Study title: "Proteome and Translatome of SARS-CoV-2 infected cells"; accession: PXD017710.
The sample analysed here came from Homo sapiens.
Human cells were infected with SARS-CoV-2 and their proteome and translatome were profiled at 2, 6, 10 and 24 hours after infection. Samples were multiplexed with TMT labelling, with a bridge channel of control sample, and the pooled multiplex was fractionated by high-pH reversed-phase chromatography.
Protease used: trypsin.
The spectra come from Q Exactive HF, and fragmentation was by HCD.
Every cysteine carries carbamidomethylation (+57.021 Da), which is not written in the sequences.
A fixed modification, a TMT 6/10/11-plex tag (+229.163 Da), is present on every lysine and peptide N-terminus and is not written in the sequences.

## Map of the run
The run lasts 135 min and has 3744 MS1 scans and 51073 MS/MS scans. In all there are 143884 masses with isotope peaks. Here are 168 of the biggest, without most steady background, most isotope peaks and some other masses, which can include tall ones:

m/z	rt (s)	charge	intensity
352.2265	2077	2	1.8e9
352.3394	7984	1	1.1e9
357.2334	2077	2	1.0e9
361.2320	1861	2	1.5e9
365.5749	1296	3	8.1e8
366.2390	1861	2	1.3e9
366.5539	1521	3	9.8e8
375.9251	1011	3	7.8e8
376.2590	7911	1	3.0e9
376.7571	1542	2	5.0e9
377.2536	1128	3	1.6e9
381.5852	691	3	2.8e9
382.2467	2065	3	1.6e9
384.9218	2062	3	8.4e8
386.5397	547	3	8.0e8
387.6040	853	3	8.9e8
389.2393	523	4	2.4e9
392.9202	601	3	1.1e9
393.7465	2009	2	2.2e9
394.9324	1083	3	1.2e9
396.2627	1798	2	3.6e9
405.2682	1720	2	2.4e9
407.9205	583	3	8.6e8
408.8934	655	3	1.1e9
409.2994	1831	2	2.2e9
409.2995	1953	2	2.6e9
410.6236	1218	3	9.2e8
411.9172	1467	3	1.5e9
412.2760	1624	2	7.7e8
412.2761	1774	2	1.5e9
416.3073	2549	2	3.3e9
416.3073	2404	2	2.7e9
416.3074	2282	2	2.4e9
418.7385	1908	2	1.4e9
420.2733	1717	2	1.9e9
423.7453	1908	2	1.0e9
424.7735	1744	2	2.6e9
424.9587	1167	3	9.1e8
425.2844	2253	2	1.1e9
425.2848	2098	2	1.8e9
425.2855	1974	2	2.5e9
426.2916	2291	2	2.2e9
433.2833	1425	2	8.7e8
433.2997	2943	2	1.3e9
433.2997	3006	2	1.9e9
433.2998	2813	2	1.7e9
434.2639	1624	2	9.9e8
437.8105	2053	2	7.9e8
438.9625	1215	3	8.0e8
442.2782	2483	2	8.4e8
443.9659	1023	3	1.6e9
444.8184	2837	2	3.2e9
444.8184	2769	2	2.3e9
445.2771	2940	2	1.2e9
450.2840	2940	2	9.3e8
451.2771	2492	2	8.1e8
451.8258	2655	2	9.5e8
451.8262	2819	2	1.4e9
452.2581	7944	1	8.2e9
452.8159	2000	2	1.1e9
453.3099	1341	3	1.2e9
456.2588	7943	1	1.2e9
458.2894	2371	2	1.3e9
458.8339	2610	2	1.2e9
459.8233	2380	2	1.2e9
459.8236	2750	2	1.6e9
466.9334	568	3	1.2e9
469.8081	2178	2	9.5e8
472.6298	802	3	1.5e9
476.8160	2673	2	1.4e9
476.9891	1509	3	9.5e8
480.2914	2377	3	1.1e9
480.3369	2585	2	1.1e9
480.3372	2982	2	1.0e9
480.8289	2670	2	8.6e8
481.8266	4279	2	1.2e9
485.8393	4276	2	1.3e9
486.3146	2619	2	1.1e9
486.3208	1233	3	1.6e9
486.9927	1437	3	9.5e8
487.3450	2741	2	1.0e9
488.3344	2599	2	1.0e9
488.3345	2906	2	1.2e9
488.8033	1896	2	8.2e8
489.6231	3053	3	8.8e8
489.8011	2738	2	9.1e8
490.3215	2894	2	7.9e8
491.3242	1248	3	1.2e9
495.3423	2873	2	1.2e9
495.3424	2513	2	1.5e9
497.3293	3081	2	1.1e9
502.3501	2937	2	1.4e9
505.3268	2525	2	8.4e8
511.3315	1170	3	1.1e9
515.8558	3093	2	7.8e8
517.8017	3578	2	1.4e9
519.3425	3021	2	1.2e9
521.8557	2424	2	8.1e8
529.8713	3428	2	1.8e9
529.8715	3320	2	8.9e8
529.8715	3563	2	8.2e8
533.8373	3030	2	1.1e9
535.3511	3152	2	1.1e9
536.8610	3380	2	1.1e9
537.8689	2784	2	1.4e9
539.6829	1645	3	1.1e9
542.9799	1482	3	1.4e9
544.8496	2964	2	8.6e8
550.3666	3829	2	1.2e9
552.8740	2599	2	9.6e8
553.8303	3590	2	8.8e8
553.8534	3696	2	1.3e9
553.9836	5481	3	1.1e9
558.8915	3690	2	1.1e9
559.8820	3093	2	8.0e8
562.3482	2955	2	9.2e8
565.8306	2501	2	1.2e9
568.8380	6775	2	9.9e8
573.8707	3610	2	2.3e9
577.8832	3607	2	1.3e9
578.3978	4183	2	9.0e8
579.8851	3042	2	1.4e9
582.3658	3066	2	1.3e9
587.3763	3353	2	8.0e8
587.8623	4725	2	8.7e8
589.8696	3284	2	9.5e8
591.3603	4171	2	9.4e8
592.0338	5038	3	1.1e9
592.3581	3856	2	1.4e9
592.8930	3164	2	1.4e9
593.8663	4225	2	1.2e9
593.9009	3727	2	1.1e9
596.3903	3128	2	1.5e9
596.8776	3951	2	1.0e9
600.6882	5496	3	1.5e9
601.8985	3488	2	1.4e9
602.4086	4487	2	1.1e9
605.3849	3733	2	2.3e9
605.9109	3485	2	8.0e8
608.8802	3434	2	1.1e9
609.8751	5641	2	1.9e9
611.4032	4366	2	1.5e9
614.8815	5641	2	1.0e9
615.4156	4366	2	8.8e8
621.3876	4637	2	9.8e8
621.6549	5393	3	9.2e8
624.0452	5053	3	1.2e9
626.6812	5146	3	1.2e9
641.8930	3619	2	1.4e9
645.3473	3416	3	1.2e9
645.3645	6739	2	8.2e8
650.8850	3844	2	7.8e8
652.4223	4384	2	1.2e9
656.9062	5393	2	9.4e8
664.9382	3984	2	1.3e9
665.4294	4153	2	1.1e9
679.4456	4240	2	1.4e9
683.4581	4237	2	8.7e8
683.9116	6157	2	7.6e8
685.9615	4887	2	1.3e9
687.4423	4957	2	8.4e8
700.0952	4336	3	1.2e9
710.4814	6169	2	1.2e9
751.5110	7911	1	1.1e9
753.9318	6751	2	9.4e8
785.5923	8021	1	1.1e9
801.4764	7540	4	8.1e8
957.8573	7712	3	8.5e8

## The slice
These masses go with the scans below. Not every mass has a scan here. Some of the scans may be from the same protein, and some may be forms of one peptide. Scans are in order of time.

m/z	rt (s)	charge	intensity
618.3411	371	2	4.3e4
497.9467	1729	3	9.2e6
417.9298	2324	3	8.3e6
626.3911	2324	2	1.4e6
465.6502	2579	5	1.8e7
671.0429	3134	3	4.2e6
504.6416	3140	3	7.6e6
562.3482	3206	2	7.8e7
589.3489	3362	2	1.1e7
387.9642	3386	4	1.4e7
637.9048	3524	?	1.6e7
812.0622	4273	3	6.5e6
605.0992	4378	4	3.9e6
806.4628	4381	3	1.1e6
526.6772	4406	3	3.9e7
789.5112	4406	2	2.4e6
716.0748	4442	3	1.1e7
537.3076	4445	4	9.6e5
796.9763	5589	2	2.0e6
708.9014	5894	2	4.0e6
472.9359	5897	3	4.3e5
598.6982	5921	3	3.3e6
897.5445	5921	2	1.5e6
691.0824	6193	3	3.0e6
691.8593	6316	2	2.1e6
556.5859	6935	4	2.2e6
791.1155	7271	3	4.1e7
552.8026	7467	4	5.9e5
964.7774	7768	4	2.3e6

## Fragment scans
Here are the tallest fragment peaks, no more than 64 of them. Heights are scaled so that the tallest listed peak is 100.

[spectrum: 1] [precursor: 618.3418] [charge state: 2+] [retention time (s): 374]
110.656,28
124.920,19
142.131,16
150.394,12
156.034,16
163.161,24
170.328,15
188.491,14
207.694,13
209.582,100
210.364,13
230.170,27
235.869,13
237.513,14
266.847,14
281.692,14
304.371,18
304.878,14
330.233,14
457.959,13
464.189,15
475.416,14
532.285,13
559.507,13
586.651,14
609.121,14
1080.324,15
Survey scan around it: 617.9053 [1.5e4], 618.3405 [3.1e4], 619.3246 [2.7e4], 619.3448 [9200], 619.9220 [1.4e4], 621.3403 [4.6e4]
Putative IDs: unknown

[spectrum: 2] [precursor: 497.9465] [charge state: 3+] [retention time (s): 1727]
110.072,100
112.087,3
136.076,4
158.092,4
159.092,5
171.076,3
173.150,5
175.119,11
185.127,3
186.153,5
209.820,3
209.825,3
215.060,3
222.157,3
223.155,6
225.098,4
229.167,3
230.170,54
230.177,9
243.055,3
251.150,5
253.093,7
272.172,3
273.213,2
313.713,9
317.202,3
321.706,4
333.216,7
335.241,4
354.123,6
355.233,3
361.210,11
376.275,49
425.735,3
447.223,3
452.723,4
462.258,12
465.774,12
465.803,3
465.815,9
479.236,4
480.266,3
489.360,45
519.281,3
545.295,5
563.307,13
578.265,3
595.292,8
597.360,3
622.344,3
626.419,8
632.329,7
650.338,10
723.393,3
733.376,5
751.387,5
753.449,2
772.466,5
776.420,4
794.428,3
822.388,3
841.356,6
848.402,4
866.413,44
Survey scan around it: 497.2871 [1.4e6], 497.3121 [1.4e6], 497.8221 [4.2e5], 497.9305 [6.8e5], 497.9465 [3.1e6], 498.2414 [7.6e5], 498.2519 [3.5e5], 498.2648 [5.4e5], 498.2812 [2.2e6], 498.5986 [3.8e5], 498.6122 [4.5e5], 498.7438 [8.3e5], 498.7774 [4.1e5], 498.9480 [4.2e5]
Putative IDs:
- MTTSTDHLK - 0.99
Fragment assignments: immonium H (110.072), int. HL-CO (223.155), int. DH-CO (225.098), intact tag (230.170), int. HL (251.150), int. DH (253.093), y3++ (313.713), a1 (333.216), b1 (361.210), y1 (376.275), b2 (462.258), y2 (489.360), b3-H2O (545.295), b3 (563.307), a4 (622.344), y3 (626.419), b4-H2O (632.329), b4 (650.338), a5 (723.393), b5-H2O (733.376), b5 (751.387), b6-H2O (848.402), b6 (866.413)

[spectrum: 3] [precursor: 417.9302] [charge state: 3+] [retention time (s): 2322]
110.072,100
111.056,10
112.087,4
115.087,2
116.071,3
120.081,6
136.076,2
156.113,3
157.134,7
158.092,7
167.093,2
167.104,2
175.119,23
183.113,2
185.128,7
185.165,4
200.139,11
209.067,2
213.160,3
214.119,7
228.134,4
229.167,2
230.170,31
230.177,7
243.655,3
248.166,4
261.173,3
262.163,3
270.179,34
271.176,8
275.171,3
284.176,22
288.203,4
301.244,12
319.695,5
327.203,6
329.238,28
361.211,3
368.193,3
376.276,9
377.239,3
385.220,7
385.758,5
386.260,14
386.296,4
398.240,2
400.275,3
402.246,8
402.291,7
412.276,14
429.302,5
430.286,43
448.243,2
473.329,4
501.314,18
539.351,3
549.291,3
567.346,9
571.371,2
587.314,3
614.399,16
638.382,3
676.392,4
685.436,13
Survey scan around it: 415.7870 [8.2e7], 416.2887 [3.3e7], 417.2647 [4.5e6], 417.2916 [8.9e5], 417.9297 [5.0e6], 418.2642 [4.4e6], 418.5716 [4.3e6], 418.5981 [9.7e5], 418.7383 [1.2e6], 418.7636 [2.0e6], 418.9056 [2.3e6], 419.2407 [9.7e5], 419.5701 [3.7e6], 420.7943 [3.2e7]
Putative IDs:
- VTHALVNIR - 0.99
Fragment assignments: immonium H (110.072), immonium R-NH3 (112.087), int. AL-CO (157.134), y1-NH3 (158.092), y1 (175.119), int. AL (185.128), int. LV-CO (185.165), int. NI-CO (200.139), int. LV (213.160), int. VN (214.119), int. NI (228.134), intact tag (230.170), y2-NH3 (271.176), b3-H2O++ (275.171), b3++ (284.176), y2 (288.203), a1 (301.244), b4++ (319.695), int. LVN (327.203), b1 (329.238), y3-NH3 (385.220), int. ALVN (398.240), y3 (402.246), a2 (402.291), b2-H2O (412.276), b2 (430.286), y4 (501.314), a3 (539.351), b3 (567.346), y5 (614.399), b4 (638.382), y6 (685.436)

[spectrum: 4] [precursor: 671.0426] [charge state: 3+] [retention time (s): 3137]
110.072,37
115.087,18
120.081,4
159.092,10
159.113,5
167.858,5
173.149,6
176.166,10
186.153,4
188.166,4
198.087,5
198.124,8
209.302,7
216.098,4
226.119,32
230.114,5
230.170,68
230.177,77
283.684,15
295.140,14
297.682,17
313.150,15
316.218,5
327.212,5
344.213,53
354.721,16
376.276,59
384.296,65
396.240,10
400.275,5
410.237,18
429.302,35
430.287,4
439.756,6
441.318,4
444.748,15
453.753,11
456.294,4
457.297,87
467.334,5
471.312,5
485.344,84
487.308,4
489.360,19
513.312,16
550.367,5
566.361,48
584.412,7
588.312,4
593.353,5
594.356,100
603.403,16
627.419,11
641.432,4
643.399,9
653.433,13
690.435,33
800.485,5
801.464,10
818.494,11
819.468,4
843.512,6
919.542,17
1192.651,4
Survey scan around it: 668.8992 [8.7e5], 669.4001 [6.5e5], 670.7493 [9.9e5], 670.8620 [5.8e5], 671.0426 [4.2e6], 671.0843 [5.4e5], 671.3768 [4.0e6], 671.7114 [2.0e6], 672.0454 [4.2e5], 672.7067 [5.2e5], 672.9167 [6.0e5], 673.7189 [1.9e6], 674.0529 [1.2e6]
Putative IDs:
- NLHPQSWTQSNIK - 0.99
Fragment assignments: immonium H (110.072), immonium W (159.092), int. QS-H2O (198.087), int. PQ-CO (198.124), int. QS (216.098), int. PQ (226.119), int. TQ (230.114), intact tag (230.170), int. PQS-H2O (295.140), b3++ (297.682), int. PQS (313.150), a1 (316.218), b1 (344.213), y1 (376.276), b5++ (410.237), a2 (429.302), b6-H2O++ (444.748), b6++ (453.753), b2 (457.297), y2 (489.360), a3 (566.361), b8-H2O++ (588.312), b3 (594.356), y3 (603.403), y4 (690.435), y5-H2O (800.485), b5-H2O (801.464), y5 (818.494), b5 (819.468), y6 (919.542), y8 (1192.651)

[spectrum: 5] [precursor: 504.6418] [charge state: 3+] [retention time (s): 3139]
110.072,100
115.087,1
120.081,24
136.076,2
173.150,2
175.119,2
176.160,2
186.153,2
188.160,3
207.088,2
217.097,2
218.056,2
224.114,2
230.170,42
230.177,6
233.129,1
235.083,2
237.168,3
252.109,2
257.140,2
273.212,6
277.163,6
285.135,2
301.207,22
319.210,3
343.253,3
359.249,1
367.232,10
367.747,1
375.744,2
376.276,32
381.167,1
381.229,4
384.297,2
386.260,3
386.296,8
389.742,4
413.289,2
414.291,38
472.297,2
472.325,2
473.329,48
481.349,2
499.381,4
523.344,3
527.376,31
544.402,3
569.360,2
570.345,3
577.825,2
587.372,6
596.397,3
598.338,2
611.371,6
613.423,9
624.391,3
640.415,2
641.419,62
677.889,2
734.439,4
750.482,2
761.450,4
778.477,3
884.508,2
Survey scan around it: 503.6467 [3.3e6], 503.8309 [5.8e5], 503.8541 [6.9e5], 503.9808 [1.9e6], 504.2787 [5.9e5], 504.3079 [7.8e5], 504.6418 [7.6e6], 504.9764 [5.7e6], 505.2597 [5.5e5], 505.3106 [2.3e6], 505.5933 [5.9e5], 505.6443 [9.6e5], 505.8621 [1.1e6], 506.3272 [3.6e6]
Putative IDs:
- AIINHFNPK - 0.99
Fragment assignments: immonium H (110.072), immonium F (120.081), int. NH-CO (224.114), intact tag (230.170), y2++ (237.168), int. NH (252.109), int. HF-CO (257.140), a1 (273.212), int. HF (285.135), b1 (301.207), y1-NH3 (359.249), y1 (376.276), b5-NH3++ (381.229), a2 (386.296), b5++ (389.742), b2 (414.291), y2 (473.329), a3 (499.381), b3 (527.376), y3-H2O (569.360), y3-NH3 (570.345), y3 (587.372), a4 (613.423), b4-NH3 (624.391), b4 (641.419), y4 (734.439), a5 (750.482), b5-NH3 (761.450), b5 (778.477)

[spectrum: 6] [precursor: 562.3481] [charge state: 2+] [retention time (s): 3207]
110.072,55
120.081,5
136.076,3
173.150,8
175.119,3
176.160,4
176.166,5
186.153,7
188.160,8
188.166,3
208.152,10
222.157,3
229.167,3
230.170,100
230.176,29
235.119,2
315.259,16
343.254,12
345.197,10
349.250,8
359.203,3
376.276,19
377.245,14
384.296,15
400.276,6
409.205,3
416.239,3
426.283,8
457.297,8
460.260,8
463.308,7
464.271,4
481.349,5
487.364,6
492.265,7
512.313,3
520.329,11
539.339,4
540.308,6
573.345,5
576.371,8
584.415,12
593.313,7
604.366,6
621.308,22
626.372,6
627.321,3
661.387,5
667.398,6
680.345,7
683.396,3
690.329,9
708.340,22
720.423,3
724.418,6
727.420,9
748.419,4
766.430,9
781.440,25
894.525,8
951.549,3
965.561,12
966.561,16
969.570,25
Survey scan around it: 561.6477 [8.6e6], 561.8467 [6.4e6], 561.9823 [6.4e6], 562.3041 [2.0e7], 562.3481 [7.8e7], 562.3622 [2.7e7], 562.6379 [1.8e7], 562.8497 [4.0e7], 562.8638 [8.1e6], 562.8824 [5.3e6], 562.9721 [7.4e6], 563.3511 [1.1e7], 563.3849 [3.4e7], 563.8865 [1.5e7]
Putative IDs:
- LGGFGSK - 0.99
Fragment assignments: immonium F (120.081), intact tag (230.170), a1 (315.259), b1 (343.254), y1 (376.276), b2 (400.276), b3 (457.297), y2 (463.308), y3 (520.329), a4 (576.371), b4 (604.366), b5 (661.387), y4 (667.398), a6 (720.423), y5 (724.418), b6 (748.419), y6 (781.440)

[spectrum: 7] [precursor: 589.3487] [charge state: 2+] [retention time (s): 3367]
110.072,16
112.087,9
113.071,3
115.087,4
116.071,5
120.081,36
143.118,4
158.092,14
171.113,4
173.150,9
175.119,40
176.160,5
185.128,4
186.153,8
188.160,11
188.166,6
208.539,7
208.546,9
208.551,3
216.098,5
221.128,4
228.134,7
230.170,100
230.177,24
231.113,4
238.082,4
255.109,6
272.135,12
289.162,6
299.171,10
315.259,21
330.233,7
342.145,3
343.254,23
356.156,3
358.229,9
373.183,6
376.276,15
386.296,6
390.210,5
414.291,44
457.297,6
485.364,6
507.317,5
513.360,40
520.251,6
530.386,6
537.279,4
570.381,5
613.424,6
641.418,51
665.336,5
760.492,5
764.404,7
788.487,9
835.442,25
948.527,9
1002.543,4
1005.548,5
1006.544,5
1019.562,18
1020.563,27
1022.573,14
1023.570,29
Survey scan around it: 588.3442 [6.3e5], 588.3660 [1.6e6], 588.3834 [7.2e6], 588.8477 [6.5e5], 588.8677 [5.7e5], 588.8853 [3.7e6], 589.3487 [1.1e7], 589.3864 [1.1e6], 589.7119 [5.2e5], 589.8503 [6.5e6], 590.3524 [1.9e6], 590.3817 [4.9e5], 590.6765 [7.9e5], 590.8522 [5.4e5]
Putative IDs:
- LAVQFTNR - 0.99
Fragment assignments: immonium R-NH3 (112.087), immonium F (120.081), int. AV-CO (143.118), y1-NH3 (158.092), int. AV (171.113), y1 (175.119), int. TN (216.098), int. VQ (228.134), intact tag (230.170), y2-NH3 (272.135), y2 (289.162), int. AVQ (299.171), a1 (315.259), b1 (343.254), y3-NH3 (373.183), a2 (386.296), y3 (390.210), b2 (414.291), a3 (485.364), b3 (513.360), y4-NH3 (520.251), y4 (537.279), a4 (613.424), b4 (641.418), y5 (665.336), a5 (760.492), y6 (764.404), b5 (788.487), y7 (835.442)

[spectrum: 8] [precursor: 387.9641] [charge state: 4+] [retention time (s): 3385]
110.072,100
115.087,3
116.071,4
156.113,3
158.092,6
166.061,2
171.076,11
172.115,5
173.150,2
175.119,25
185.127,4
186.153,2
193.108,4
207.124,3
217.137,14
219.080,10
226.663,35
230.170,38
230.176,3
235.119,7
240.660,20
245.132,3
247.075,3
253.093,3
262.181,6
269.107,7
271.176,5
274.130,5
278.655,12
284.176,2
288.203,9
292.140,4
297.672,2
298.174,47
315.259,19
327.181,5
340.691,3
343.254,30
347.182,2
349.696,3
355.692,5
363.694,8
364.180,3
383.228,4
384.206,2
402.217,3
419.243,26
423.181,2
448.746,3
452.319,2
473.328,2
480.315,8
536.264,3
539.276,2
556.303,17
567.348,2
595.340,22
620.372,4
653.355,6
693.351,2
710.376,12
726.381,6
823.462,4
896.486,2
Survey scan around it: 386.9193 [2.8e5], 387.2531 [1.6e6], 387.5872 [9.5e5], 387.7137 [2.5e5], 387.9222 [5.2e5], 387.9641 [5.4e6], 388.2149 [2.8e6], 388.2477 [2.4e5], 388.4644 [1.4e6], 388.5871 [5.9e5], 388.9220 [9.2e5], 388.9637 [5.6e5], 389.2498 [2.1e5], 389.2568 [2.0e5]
Putative IDs:
- LHDMLGPHMLR - 0.99
Fragment assignments: immonium H (110.072), y1-NH3 (158.092), y1 (175.119), int. PH-CO (207.124), int. ML-CO (217.137), int. DM-CO (219.080), intact tag (230.170), int. PH (235.119), b2++ (240.660), int. ML (245.132), int. DM (247.075), int. HD (253.093), int. HM (269.107), y2-NH3 (271.176), y4++ (278.655), y2 (288.203), int. GPH (292.140), b3++ (298.174), a1 (315.259), y5++ (327.181), b1 (343.254), y6-NH3++ (347.182), y6++ (355.692), b4++ (363.694), y3-NH3 (402.217), y3 (419.243), int. GPHM (423.181), b6++ (448.746), a2 (452.319), b2 (480.315), y4-NH3 (539.276), y4 (556.303), a3 (567.348), b3 (595.340), y5 (653.355), y6-NH3 (693.351), y6 (710.376), b4 (726.381), y7 (823.462), b6 (896.486)

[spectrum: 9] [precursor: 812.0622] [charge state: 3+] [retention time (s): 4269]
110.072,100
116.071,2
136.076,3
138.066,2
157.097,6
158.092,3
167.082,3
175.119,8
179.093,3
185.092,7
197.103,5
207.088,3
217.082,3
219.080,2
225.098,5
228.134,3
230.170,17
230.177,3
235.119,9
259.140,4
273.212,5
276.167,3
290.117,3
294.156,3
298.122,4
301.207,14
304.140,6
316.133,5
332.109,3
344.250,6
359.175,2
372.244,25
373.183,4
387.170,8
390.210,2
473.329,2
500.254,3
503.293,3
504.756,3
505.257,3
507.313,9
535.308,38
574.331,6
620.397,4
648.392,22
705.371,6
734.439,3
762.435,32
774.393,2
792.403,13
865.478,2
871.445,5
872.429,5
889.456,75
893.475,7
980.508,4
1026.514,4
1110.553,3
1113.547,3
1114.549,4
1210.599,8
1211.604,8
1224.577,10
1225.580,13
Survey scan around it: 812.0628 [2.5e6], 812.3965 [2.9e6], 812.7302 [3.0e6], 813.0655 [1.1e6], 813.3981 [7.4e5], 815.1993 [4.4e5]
Putative IDs:
- AAYLNMSEDPSHPSMALNTR - 0.99
Fragment assignments: immonium H (110.072), immonium Y (136.076), int. PS-CO (157.097), y1-NH3 (158.092), int. PS-H2O (167.082), y1 (175.119), int. PS (185.092), int. SH-CO (197.103), int. SH-H2O (207.088), int. SE (217.082), int. MS (219.080), int. SH (225.098), int. LN (228.134), intact tag (230.170), int. HP (235.119), y2-NH3 (259.140), a1 (273.212), y2 (276.167), int. SMA (290.117), int. PSM-H2O (298.122), b1 (301.207), int. PSM (316.133), int. SED (332.109), a2 (344.250), int. LNM (359.175), b2 (372.244), y3-NH3 (373.183), int. PSMA (387.170), y3 (390.210), int. PSMAL (500.254), y4 (503.293), y9-H2O++ (504.756), y9-H2O++ M+1 (505.257), a3 (507.313), b3 (535.308), y5 (574.331), a4 (620.397), b4 (648.392), y6 (705.371), a5 (734.439), b5 (762.435), y7-H2O (774.393), y7 (792.403), a6 (865.478), y8-H2O (871.445), y8-NH3 (872.429), y8 (889.456), b6 (893.475), b7 (980.508), y9 (1026.514), y10 (1113.547), y10 M+1 (1114.549), y11 (1210.599), y11 M+1 (1211.604), b9 (1224.577), b9 M+1 (1225.580)

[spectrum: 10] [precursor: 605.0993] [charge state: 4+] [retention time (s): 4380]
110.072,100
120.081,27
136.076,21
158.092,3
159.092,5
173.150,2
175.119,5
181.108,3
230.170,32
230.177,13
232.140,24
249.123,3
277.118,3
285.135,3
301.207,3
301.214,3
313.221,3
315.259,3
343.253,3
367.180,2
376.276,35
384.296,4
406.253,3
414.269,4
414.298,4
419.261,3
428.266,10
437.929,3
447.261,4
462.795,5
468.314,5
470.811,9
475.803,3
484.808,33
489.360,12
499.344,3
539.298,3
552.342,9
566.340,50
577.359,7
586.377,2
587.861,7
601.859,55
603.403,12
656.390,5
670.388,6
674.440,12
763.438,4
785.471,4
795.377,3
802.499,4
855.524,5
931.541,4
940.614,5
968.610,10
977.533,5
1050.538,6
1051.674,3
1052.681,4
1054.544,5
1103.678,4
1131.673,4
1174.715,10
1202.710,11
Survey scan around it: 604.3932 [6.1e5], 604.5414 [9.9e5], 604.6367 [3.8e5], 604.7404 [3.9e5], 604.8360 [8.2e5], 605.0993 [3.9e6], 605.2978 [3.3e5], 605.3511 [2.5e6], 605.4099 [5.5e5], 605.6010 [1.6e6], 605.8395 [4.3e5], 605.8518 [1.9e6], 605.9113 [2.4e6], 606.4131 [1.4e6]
Putative IDs:
- RVPATTLYAHFEQANIK - 0.99
Fragment assignments: immonium H (110.072), immonium F (120.081), immonium Y (136.076), intact tag (230.170), int. FE-CO (249.123), int. FE (277.118), int. HF (285.135), y1 (376.276), b6-H2O++ (419.261), b6++ (428.266), b10+++ (447.261), b2-NH3 (468.314), b7-H2O++ (475.803), b7++ (484.808), y2 (489.360), b12+++ (539.298), b8++ (566.340), y3-NH3 (586.377), b9++ (601.859), y3 (603.403), b10++ (670.388), y4 (674.440), y5-NH3 (785.471), y5 (802.499), b6 (855.524), y6 (931.541), a7 (940.614), b7 (968.610), a8 (1103.678), b8 (1131.673), a9 (1174.715), b9 (1202.710)

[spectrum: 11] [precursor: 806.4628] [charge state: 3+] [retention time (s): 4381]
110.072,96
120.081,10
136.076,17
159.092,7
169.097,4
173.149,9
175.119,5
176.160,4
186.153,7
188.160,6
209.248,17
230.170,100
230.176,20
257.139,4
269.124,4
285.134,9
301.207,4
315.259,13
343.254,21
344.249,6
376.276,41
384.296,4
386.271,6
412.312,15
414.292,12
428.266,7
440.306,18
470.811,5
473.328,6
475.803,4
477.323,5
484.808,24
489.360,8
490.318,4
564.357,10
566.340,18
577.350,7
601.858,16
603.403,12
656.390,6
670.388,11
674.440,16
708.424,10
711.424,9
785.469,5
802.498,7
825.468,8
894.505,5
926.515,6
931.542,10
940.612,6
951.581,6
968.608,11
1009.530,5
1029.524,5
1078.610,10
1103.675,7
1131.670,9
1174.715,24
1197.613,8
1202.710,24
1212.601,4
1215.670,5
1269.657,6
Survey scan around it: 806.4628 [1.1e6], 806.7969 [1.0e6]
Same neutral mass as scan 10, at another charge and at about the same time. The peaks in common include scan 10's b9++, b10++, y1, y2, y3, y4, y5 and y6.
Putative IDs:
- RVPATTLYAHFEQANIK - 0.99
Fragment assignments: immonium H (110.072), immonium F (120.081), immonium Y (136.076), int. PA (169.097), intact tag (230.170), int. HF-CO (257.139), int. HF (285.134), y1 (376.276), b1 (386.271), b6++ (428.266), b7-H2O++ (475.803), b7++ (484.808), y2 (489.360), b8++ (566.340), b9++ (601.858), y3 (603.403), b10++ (670.388), y4 (674.440), y5-NH3 (785.469), y5 (802.498), y6 (931.542), a7 (940.612), b7-NH3 (951.581), b7 (968.608), y7 (1078.610), a8 (1103.675), b8 (1131.670), a9 (1174.715), b9 (1202.710), y8 (1215.670)

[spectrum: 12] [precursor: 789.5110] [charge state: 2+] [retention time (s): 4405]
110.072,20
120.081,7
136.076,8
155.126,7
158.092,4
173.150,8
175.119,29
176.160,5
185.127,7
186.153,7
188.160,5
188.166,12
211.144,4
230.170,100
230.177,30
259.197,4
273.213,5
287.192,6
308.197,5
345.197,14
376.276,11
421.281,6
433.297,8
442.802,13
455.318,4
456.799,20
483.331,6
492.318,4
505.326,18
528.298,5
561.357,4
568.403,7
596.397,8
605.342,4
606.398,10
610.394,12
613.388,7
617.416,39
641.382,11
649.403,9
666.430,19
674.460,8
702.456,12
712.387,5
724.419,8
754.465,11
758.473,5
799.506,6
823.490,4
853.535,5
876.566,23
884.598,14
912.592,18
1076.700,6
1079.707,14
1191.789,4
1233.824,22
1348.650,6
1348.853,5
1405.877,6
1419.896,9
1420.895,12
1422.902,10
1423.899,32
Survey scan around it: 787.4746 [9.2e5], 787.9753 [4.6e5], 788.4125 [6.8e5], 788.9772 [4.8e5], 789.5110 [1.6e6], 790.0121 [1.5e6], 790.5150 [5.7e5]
Putative IDs:
- DKPLPPLLAR - 0.99
Fragment assignments: y1-NH3 (158.092), y1 (175.119), intact tag (230.170), int. PLP (308.197), b1 (345.197), int. LPPL (421.281), int. PPLLA (492.318), b5++ (505.326), int. KPL (568.403), b7++ (610.394), y9++ (617.416), y6-NH3 (649.403), y6 (666.430), a2 (674.460), b2 (702.456), b3 (799.506), y8 (876.566), a4 (884.598), b4 (912.592), y9 (1233.824)

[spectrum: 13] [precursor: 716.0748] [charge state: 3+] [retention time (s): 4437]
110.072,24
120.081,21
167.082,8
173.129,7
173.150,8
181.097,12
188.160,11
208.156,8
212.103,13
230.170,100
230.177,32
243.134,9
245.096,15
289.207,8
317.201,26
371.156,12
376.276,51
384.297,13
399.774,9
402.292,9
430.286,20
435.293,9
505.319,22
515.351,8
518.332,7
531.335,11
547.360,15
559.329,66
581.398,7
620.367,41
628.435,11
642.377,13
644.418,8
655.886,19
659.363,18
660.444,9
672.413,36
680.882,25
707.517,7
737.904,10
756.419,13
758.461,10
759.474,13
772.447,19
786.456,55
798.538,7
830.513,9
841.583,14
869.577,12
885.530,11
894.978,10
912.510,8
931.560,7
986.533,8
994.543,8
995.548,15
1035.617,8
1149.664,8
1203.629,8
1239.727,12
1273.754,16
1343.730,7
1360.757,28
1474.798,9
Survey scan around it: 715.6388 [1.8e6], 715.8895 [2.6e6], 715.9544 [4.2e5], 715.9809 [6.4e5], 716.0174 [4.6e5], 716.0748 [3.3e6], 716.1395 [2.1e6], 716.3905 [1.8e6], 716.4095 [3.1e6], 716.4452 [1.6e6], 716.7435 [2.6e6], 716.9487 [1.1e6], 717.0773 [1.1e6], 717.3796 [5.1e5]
Putative IDs:
- SLELNPNNSTAMLRK - 0.99
Fragment assignments: intact tag (230.170), a1 (289.207), b1 (317.201), y1 (376.276), a2 (402.292), b2 (430.286), y2-NH3 (515.351), a3 (531.335), b3 (559.329), y3-NH3 (628.435), a4 (644.418), b4 (672.413), y10++ (680.882), y11++ (737.904), a5 (758.461), y4-NH3 (759.474), b5 (786.456), y5-NH3 (830.513), y6-NH3 (931.560), y7 (1035.617), y8 (1149.664), y10-NH3 (1343.730), y10 (1360.757), y11 (1474.798)

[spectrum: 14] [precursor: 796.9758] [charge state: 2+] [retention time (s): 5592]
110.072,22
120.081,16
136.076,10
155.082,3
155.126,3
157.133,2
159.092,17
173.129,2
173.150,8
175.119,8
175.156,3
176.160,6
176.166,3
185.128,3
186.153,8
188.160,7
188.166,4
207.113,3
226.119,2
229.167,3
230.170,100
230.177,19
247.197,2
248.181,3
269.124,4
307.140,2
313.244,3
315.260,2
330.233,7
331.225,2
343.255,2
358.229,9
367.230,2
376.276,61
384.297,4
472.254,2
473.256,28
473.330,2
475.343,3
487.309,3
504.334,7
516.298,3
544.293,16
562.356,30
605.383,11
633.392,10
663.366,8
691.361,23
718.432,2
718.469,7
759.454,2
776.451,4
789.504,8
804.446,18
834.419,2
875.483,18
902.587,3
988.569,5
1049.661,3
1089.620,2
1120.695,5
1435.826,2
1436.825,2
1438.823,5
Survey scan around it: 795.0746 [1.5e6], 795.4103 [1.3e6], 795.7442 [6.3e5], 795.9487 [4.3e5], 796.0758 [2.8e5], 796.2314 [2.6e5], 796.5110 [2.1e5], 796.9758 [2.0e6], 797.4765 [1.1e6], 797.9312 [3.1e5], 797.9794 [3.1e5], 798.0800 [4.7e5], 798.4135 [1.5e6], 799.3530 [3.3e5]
Putative IDs:
- QDAFLALTQK - 0.99
Fragment assignments: immonium F (120.081), int. LA-CO (157.133), int. LA (185.128), intact tag (230.170), a1 (330.233), b1 (358.229), y1 (376.276), b2 (473.256), y2-NH3 (487.309), y2 (504.334), a3 (516.298), b3 (544.293), y3 (605.383), a4 (663.366), b4 (691.361), y4 (718.469), a5 (776.451), y5 (789.504), b5 (804.446), b6 (875.483), y6 (902.587), b7 (988.569), y7 (1049.661), b8 (1089.620), y8 (1120.695)

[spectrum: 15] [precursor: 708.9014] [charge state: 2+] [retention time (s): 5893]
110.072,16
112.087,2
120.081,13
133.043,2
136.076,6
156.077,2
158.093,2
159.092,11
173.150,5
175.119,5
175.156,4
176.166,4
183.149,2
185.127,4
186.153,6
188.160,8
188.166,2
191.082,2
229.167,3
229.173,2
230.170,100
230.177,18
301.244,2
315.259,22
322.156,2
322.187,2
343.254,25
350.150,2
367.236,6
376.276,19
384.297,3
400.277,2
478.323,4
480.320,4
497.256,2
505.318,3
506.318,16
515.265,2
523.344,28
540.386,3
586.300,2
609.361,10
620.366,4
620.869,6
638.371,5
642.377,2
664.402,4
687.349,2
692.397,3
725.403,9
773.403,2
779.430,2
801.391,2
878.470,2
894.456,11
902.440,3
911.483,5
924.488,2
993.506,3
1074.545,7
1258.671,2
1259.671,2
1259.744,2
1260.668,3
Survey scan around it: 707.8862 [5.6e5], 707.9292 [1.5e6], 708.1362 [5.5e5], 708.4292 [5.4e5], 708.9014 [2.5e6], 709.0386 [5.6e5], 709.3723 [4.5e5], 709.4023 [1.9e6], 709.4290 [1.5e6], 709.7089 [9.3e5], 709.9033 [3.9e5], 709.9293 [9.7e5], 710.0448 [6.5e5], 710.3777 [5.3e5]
Putative IDs:
- IYWSDFK - 0.99
Fragment assignments: immonium F (120.081), immonium Y (136.076), immonium W (159.092), intact tag (230.170), a1 (315.259), int. YW-CO (322.156), b1 (343.254), int. YW (350.150), y1 (376.276), a2 (478.323), b2 (506.318), y2 (523.344), y3-H2O (620.366), y3 (638.371), a3 (664.402), b3 (692.397), y4 (725.403), b4 (779.430), b5 (894.456), y5 (911.483), y6 (1074.545)

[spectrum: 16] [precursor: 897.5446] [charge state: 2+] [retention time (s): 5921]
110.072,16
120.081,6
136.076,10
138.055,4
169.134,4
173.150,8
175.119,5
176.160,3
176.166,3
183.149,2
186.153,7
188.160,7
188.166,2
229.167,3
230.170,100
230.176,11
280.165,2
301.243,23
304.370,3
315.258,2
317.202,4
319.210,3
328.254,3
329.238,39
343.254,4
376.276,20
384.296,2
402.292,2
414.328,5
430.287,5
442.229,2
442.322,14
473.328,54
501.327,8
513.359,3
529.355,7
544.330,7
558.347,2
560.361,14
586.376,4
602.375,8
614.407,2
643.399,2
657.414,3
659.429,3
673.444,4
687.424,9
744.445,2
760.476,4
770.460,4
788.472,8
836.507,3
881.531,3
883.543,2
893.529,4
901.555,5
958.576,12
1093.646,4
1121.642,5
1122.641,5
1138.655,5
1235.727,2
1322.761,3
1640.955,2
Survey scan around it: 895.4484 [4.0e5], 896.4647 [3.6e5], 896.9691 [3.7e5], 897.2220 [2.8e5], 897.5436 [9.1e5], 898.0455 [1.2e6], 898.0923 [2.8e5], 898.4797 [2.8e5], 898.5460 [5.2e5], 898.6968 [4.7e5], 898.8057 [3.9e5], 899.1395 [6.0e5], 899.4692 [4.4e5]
Putative IDs:
- VISGTTLGYLSPK - 0.99
Fragment assignments: immonium Y (136.076), intact tag (230.170), a1 (301.243), b1 (329.238), y1 (376.276), a2 (414.328), b2 (442.322), y2 (473.328), b3 (529.355), y3 (560.361), b4 (586.376), a5 (659.429), y4 (673.444), b5 (687.424), a6 (760.476), b6-H2O (770.460), b6 (788.472), y5 (836.507), b7-H2O (883.543), y6 (893.529), b7 (901.555), b8 (958.576), a9 (1093.646), b9 (1121.642), b9 M+1 (1122.641)

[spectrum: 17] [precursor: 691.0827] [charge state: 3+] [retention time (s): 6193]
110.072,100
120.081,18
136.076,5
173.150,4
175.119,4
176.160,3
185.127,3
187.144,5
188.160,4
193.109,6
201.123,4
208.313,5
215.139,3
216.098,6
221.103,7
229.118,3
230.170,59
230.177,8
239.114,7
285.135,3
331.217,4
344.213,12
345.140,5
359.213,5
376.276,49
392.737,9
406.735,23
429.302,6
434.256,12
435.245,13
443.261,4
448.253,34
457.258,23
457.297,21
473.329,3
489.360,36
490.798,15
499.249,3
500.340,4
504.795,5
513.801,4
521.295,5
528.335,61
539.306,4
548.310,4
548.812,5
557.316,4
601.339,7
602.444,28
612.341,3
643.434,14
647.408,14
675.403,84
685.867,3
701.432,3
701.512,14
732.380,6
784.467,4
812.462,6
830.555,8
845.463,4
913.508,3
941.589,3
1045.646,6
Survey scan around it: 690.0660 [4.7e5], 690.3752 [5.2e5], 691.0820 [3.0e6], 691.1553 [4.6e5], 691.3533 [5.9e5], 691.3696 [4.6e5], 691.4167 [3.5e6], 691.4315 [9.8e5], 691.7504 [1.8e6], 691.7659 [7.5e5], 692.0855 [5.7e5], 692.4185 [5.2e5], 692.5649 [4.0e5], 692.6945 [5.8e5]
Putative IDs:
- NLAFHTLSQEVLLK - 0.99
Fragment assignments: immonium H (110.072), immonium F (120.081), int. LA (185.127), int. TL-CO (187.144), int. LS (201.123), int. TL (215.139), int. SQ (216.098), int. HT-H2O (221.103), int. EV (229.118), intact tag (230.170), int. HT (239.114), int. FH (285.135), b1 (344.213), int. SQE (345.140), y1 (376.276), b5++ (406.735), a2 (429.302), b6-H2O++ (448.253), b6++ (457.258), b2 (457.297), y2 (489.360), a3 (500.340), b7-H2O++ (504.795), b7++ (513.801), b3 (528.335), b8-H2O++ (548.310), b8-H2O++ M+1 (548.812), b8++ (557.316), y3 (602.444), b9-H2O++ (612.341), a4 (647.408), b4 (675.403), b10++ (685.867), y4 (701.512), a5 (784.467), b5 (812.462), y5 (830.555), b6 (913.508), y6-NH3 (941.589), y7 (1045.646)

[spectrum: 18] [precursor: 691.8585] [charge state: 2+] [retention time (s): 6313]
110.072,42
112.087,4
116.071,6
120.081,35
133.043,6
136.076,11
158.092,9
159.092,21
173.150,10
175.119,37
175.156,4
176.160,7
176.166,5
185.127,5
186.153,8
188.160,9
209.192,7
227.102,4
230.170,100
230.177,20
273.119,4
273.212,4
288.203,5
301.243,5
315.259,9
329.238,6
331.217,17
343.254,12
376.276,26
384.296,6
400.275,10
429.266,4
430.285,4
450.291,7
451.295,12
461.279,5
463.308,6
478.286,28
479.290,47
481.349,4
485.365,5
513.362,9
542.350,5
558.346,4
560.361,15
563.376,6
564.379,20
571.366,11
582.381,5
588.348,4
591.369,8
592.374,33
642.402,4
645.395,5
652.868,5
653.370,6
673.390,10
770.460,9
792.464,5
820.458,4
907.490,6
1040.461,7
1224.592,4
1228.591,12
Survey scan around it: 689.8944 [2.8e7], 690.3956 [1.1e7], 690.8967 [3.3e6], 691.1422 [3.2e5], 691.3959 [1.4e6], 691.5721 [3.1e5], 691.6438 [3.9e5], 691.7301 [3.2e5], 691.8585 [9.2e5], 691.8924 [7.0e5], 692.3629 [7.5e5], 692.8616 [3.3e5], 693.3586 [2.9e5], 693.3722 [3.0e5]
Putative IDs:
- LGLCFSWDR - 0.99
Fragment assignments: immonium R-NH3 (112.087), immonium F (120.081), immonium C(cam) (133.043), y1-NH3 (158.092), immonium W (159.092), y1 (175.119), intact tag (230.170), y2-NH3 (273.119), a1 (315.259), b1 (343.254), b2 (400.275), a3 (485.365), b3 (513.362), a4 (645.395), b4 (673.390), a5 (792.464), b5 (820.458), b6 (907.490), y8 (1040.461)

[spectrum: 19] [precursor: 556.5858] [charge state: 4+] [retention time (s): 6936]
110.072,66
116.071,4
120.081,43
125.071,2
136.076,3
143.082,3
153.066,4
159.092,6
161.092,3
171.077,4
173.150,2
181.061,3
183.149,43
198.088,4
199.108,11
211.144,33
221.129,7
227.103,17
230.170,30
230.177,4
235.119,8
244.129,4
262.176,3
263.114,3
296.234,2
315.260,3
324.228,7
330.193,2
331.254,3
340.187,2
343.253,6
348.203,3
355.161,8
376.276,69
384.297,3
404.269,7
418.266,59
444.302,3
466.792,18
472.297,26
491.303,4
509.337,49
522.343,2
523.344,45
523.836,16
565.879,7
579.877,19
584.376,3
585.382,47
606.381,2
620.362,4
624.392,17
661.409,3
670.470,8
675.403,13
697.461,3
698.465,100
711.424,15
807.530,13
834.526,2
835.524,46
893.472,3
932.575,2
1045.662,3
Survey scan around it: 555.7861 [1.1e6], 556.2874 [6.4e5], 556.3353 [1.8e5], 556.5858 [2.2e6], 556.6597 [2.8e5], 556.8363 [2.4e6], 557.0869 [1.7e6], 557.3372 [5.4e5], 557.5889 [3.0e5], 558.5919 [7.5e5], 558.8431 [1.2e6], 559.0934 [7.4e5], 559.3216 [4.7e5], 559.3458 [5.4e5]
Putative IDs:
- LELLHPIIPEQSTFK - 0.99
Fragment assignments: immonium H (110.072), immonium F (120.081), int. PI-CO (183.149), int. PE-CO (199.108), int. PI (211.144), int. PE (227.103), intact tag (230.170), int. HP (235.119), y2++ (262.176), a1 (315.260), int. PII (324.228), int. IPE (340.187), b1 (343.253), int. LHP (348.203), int. PEQ (355.161), y1 (376.276), b5++ (418.266), a2 (444.302), b6++ (466.792), b2 (472.297), y2 (523.344), b8++ (579.877), b3 (585.382), y3-H2O (606.381), y3 (624.392), a4 (670.470), b4 (698.465), y4 (711.424), a5 (807.530), b5 (835.524), b6 (932.575), b7 (1045.662)

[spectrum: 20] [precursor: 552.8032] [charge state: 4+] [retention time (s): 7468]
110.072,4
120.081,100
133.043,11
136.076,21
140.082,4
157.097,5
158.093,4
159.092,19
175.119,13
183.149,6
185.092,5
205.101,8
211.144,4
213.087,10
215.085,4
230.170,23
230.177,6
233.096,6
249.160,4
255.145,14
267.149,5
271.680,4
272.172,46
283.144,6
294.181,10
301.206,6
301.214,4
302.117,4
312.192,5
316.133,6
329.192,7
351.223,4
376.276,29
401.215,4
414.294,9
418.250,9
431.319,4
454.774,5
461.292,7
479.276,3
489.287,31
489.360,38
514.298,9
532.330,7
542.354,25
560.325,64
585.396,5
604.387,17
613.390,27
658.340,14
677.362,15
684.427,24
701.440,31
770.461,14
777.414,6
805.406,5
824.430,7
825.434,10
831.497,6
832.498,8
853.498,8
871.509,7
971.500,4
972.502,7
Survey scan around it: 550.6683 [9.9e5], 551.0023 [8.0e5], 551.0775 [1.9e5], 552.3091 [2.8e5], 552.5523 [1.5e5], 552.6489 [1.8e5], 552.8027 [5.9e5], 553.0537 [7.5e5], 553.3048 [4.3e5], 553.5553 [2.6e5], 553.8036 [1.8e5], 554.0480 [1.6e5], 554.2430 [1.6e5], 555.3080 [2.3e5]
Putative IDs:
- STAAPLTMTMCLPDLK - 0.99
Fragment assignments: immonium C(cam) (133.043), intact tag (230.170), y3-NH3++ (294.181), int. PLT (312.192), y4++ (351.223), y1 (376.276), b2 (418.250), a3 (461.292), b3 (489.287), y2 (489.360), a4 (532.330), b4 (560.325), y3 (604.387), y4 (701.440), b6 (770.461), b7-H2O (853.498), b7 (871.509)

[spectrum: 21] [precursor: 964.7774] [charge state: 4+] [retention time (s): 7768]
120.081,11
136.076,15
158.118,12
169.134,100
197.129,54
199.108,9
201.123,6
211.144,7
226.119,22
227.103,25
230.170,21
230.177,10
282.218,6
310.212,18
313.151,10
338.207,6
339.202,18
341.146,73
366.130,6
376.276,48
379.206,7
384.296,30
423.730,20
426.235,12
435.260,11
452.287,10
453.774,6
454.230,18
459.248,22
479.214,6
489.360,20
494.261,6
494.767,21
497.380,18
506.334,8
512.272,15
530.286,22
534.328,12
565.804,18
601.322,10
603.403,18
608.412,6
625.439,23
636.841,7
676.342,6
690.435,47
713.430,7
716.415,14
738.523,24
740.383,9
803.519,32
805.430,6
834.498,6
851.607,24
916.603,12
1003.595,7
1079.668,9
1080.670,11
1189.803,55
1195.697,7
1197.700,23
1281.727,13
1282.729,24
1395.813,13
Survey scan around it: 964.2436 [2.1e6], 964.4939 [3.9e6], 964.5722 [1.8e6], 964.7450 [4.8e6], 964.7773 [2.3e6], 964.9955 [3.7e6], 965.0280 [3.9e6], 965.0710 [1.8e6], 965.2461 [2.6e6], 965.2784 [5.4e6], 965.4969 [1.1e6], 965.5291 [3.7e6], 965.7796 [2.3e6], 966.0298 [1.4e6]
Putative IDs:
- GSSGASVAAAAAAAVAVVESMVTATEVAPPPPPVEVPIR - 0.60
Fragment assignments: intact tag (230.170), y8++ (453.774), b6 (676.342), y9 (1003.595), y11 (1197.700)

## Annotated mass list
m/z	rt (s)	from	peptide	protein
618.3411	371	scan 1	no label	-
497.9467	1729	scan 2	MTTSTDHLK	ITGA1
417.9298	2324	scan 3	VTHALVNIR	ARMH3
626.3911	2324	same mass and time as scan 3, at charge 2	VTHALVNIR	ARMH3
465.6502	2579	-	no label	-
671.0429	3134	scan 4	NLHPQSWTQSNIK	LARS2
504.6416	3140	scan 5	AIINHFNPK	ARMH3
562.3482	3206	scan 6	LGGFGSK	CHD4
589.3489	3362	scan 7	LAVQFTNR	FASTKD5
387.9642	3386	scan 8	LHDMLGPHMLR	CHD4
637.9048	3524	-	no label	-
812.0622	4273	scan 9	AAYLNMSEDPSHPSMALNTR	CHD4
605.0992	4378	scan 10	RVPATTLYAHFEQANIK	NUP54
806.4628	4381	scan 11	RVPATTLYAHFEQANIK	NUP54
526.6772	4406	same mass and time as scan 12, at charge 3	DKPLPPLLAR	CHD4 (or a close relative)
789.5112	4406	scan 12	DKPLPPLLAR	CHD4 (or a close relative)
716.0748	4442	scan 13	SLELNPNNSTAMLRK	SUGT1
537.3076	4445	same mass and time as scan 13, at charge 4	SLELNPNNSTAMLRK	SUGT1
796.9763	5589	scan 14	QDAFLALTQK	LARS2
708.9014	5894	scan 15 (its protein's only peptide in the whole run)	IYWSDFK	LRP2 (rests on one peptide)
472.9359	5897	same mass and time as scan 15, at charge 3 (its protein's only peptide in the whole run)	IYWSDFK	LRP2 (rests on one peptide)
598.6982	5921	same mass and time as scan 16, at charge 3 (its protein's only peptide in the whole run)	VISGTTLGYLSPK	STAU2 (rests on one peptide)
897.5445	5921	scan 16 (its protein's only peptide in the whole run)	VISGTTLGYLSPK	STAU2 (rests on one peptide)
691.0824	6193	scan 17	NLAFHTLSQEVLLK	ARMH3
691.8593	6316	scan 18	LGLCFSWDR	LARS2
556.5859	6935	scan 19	LELLHPIIPEQSTFK	SUGT1
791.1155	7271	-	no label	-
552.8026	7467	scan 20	STAAPLTMTMCLPDLK	POFUT1
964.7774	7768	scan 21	GSSGASVAAAAAAAVAVVESMVTATEVAPPPPPVEVPIR (uncertain)	CHD4, if the peptide is right

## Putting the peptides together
- Scans 3, 5 and 17: 3 peptides of Armadillo-like helical domain-containing protein 3 (ARMH3, Q5T2E6). These scans cover residues 586-603 and 670-683 of its 689 residues.
- Scans 4, 14 and 18: 3 peptides of Leucine--tRNA ligase, mitochondrial (LARS2, Q15031). These scans cover residues 143-155, 164-172 and 420-429 of its 903 residues.
- Scans 6, 8, 9 and 12: 4 peptides of Chromodomain-helicase-DNA-binding protein 4 (CHD4, Q14839). These scans cover residues 298-304, 946-956, 1397-1406 and 1802-1821 of its 1912 residues. 1 of the peptides could also come from a close relative. Scan 21 may belong here too.
- Scans 13 and 19: 2 peptides of Protein SGT1 homolog (SUGT1, Q9Y2Z0). These scans cover residues 71-85 and 222-236 of its 365 residues.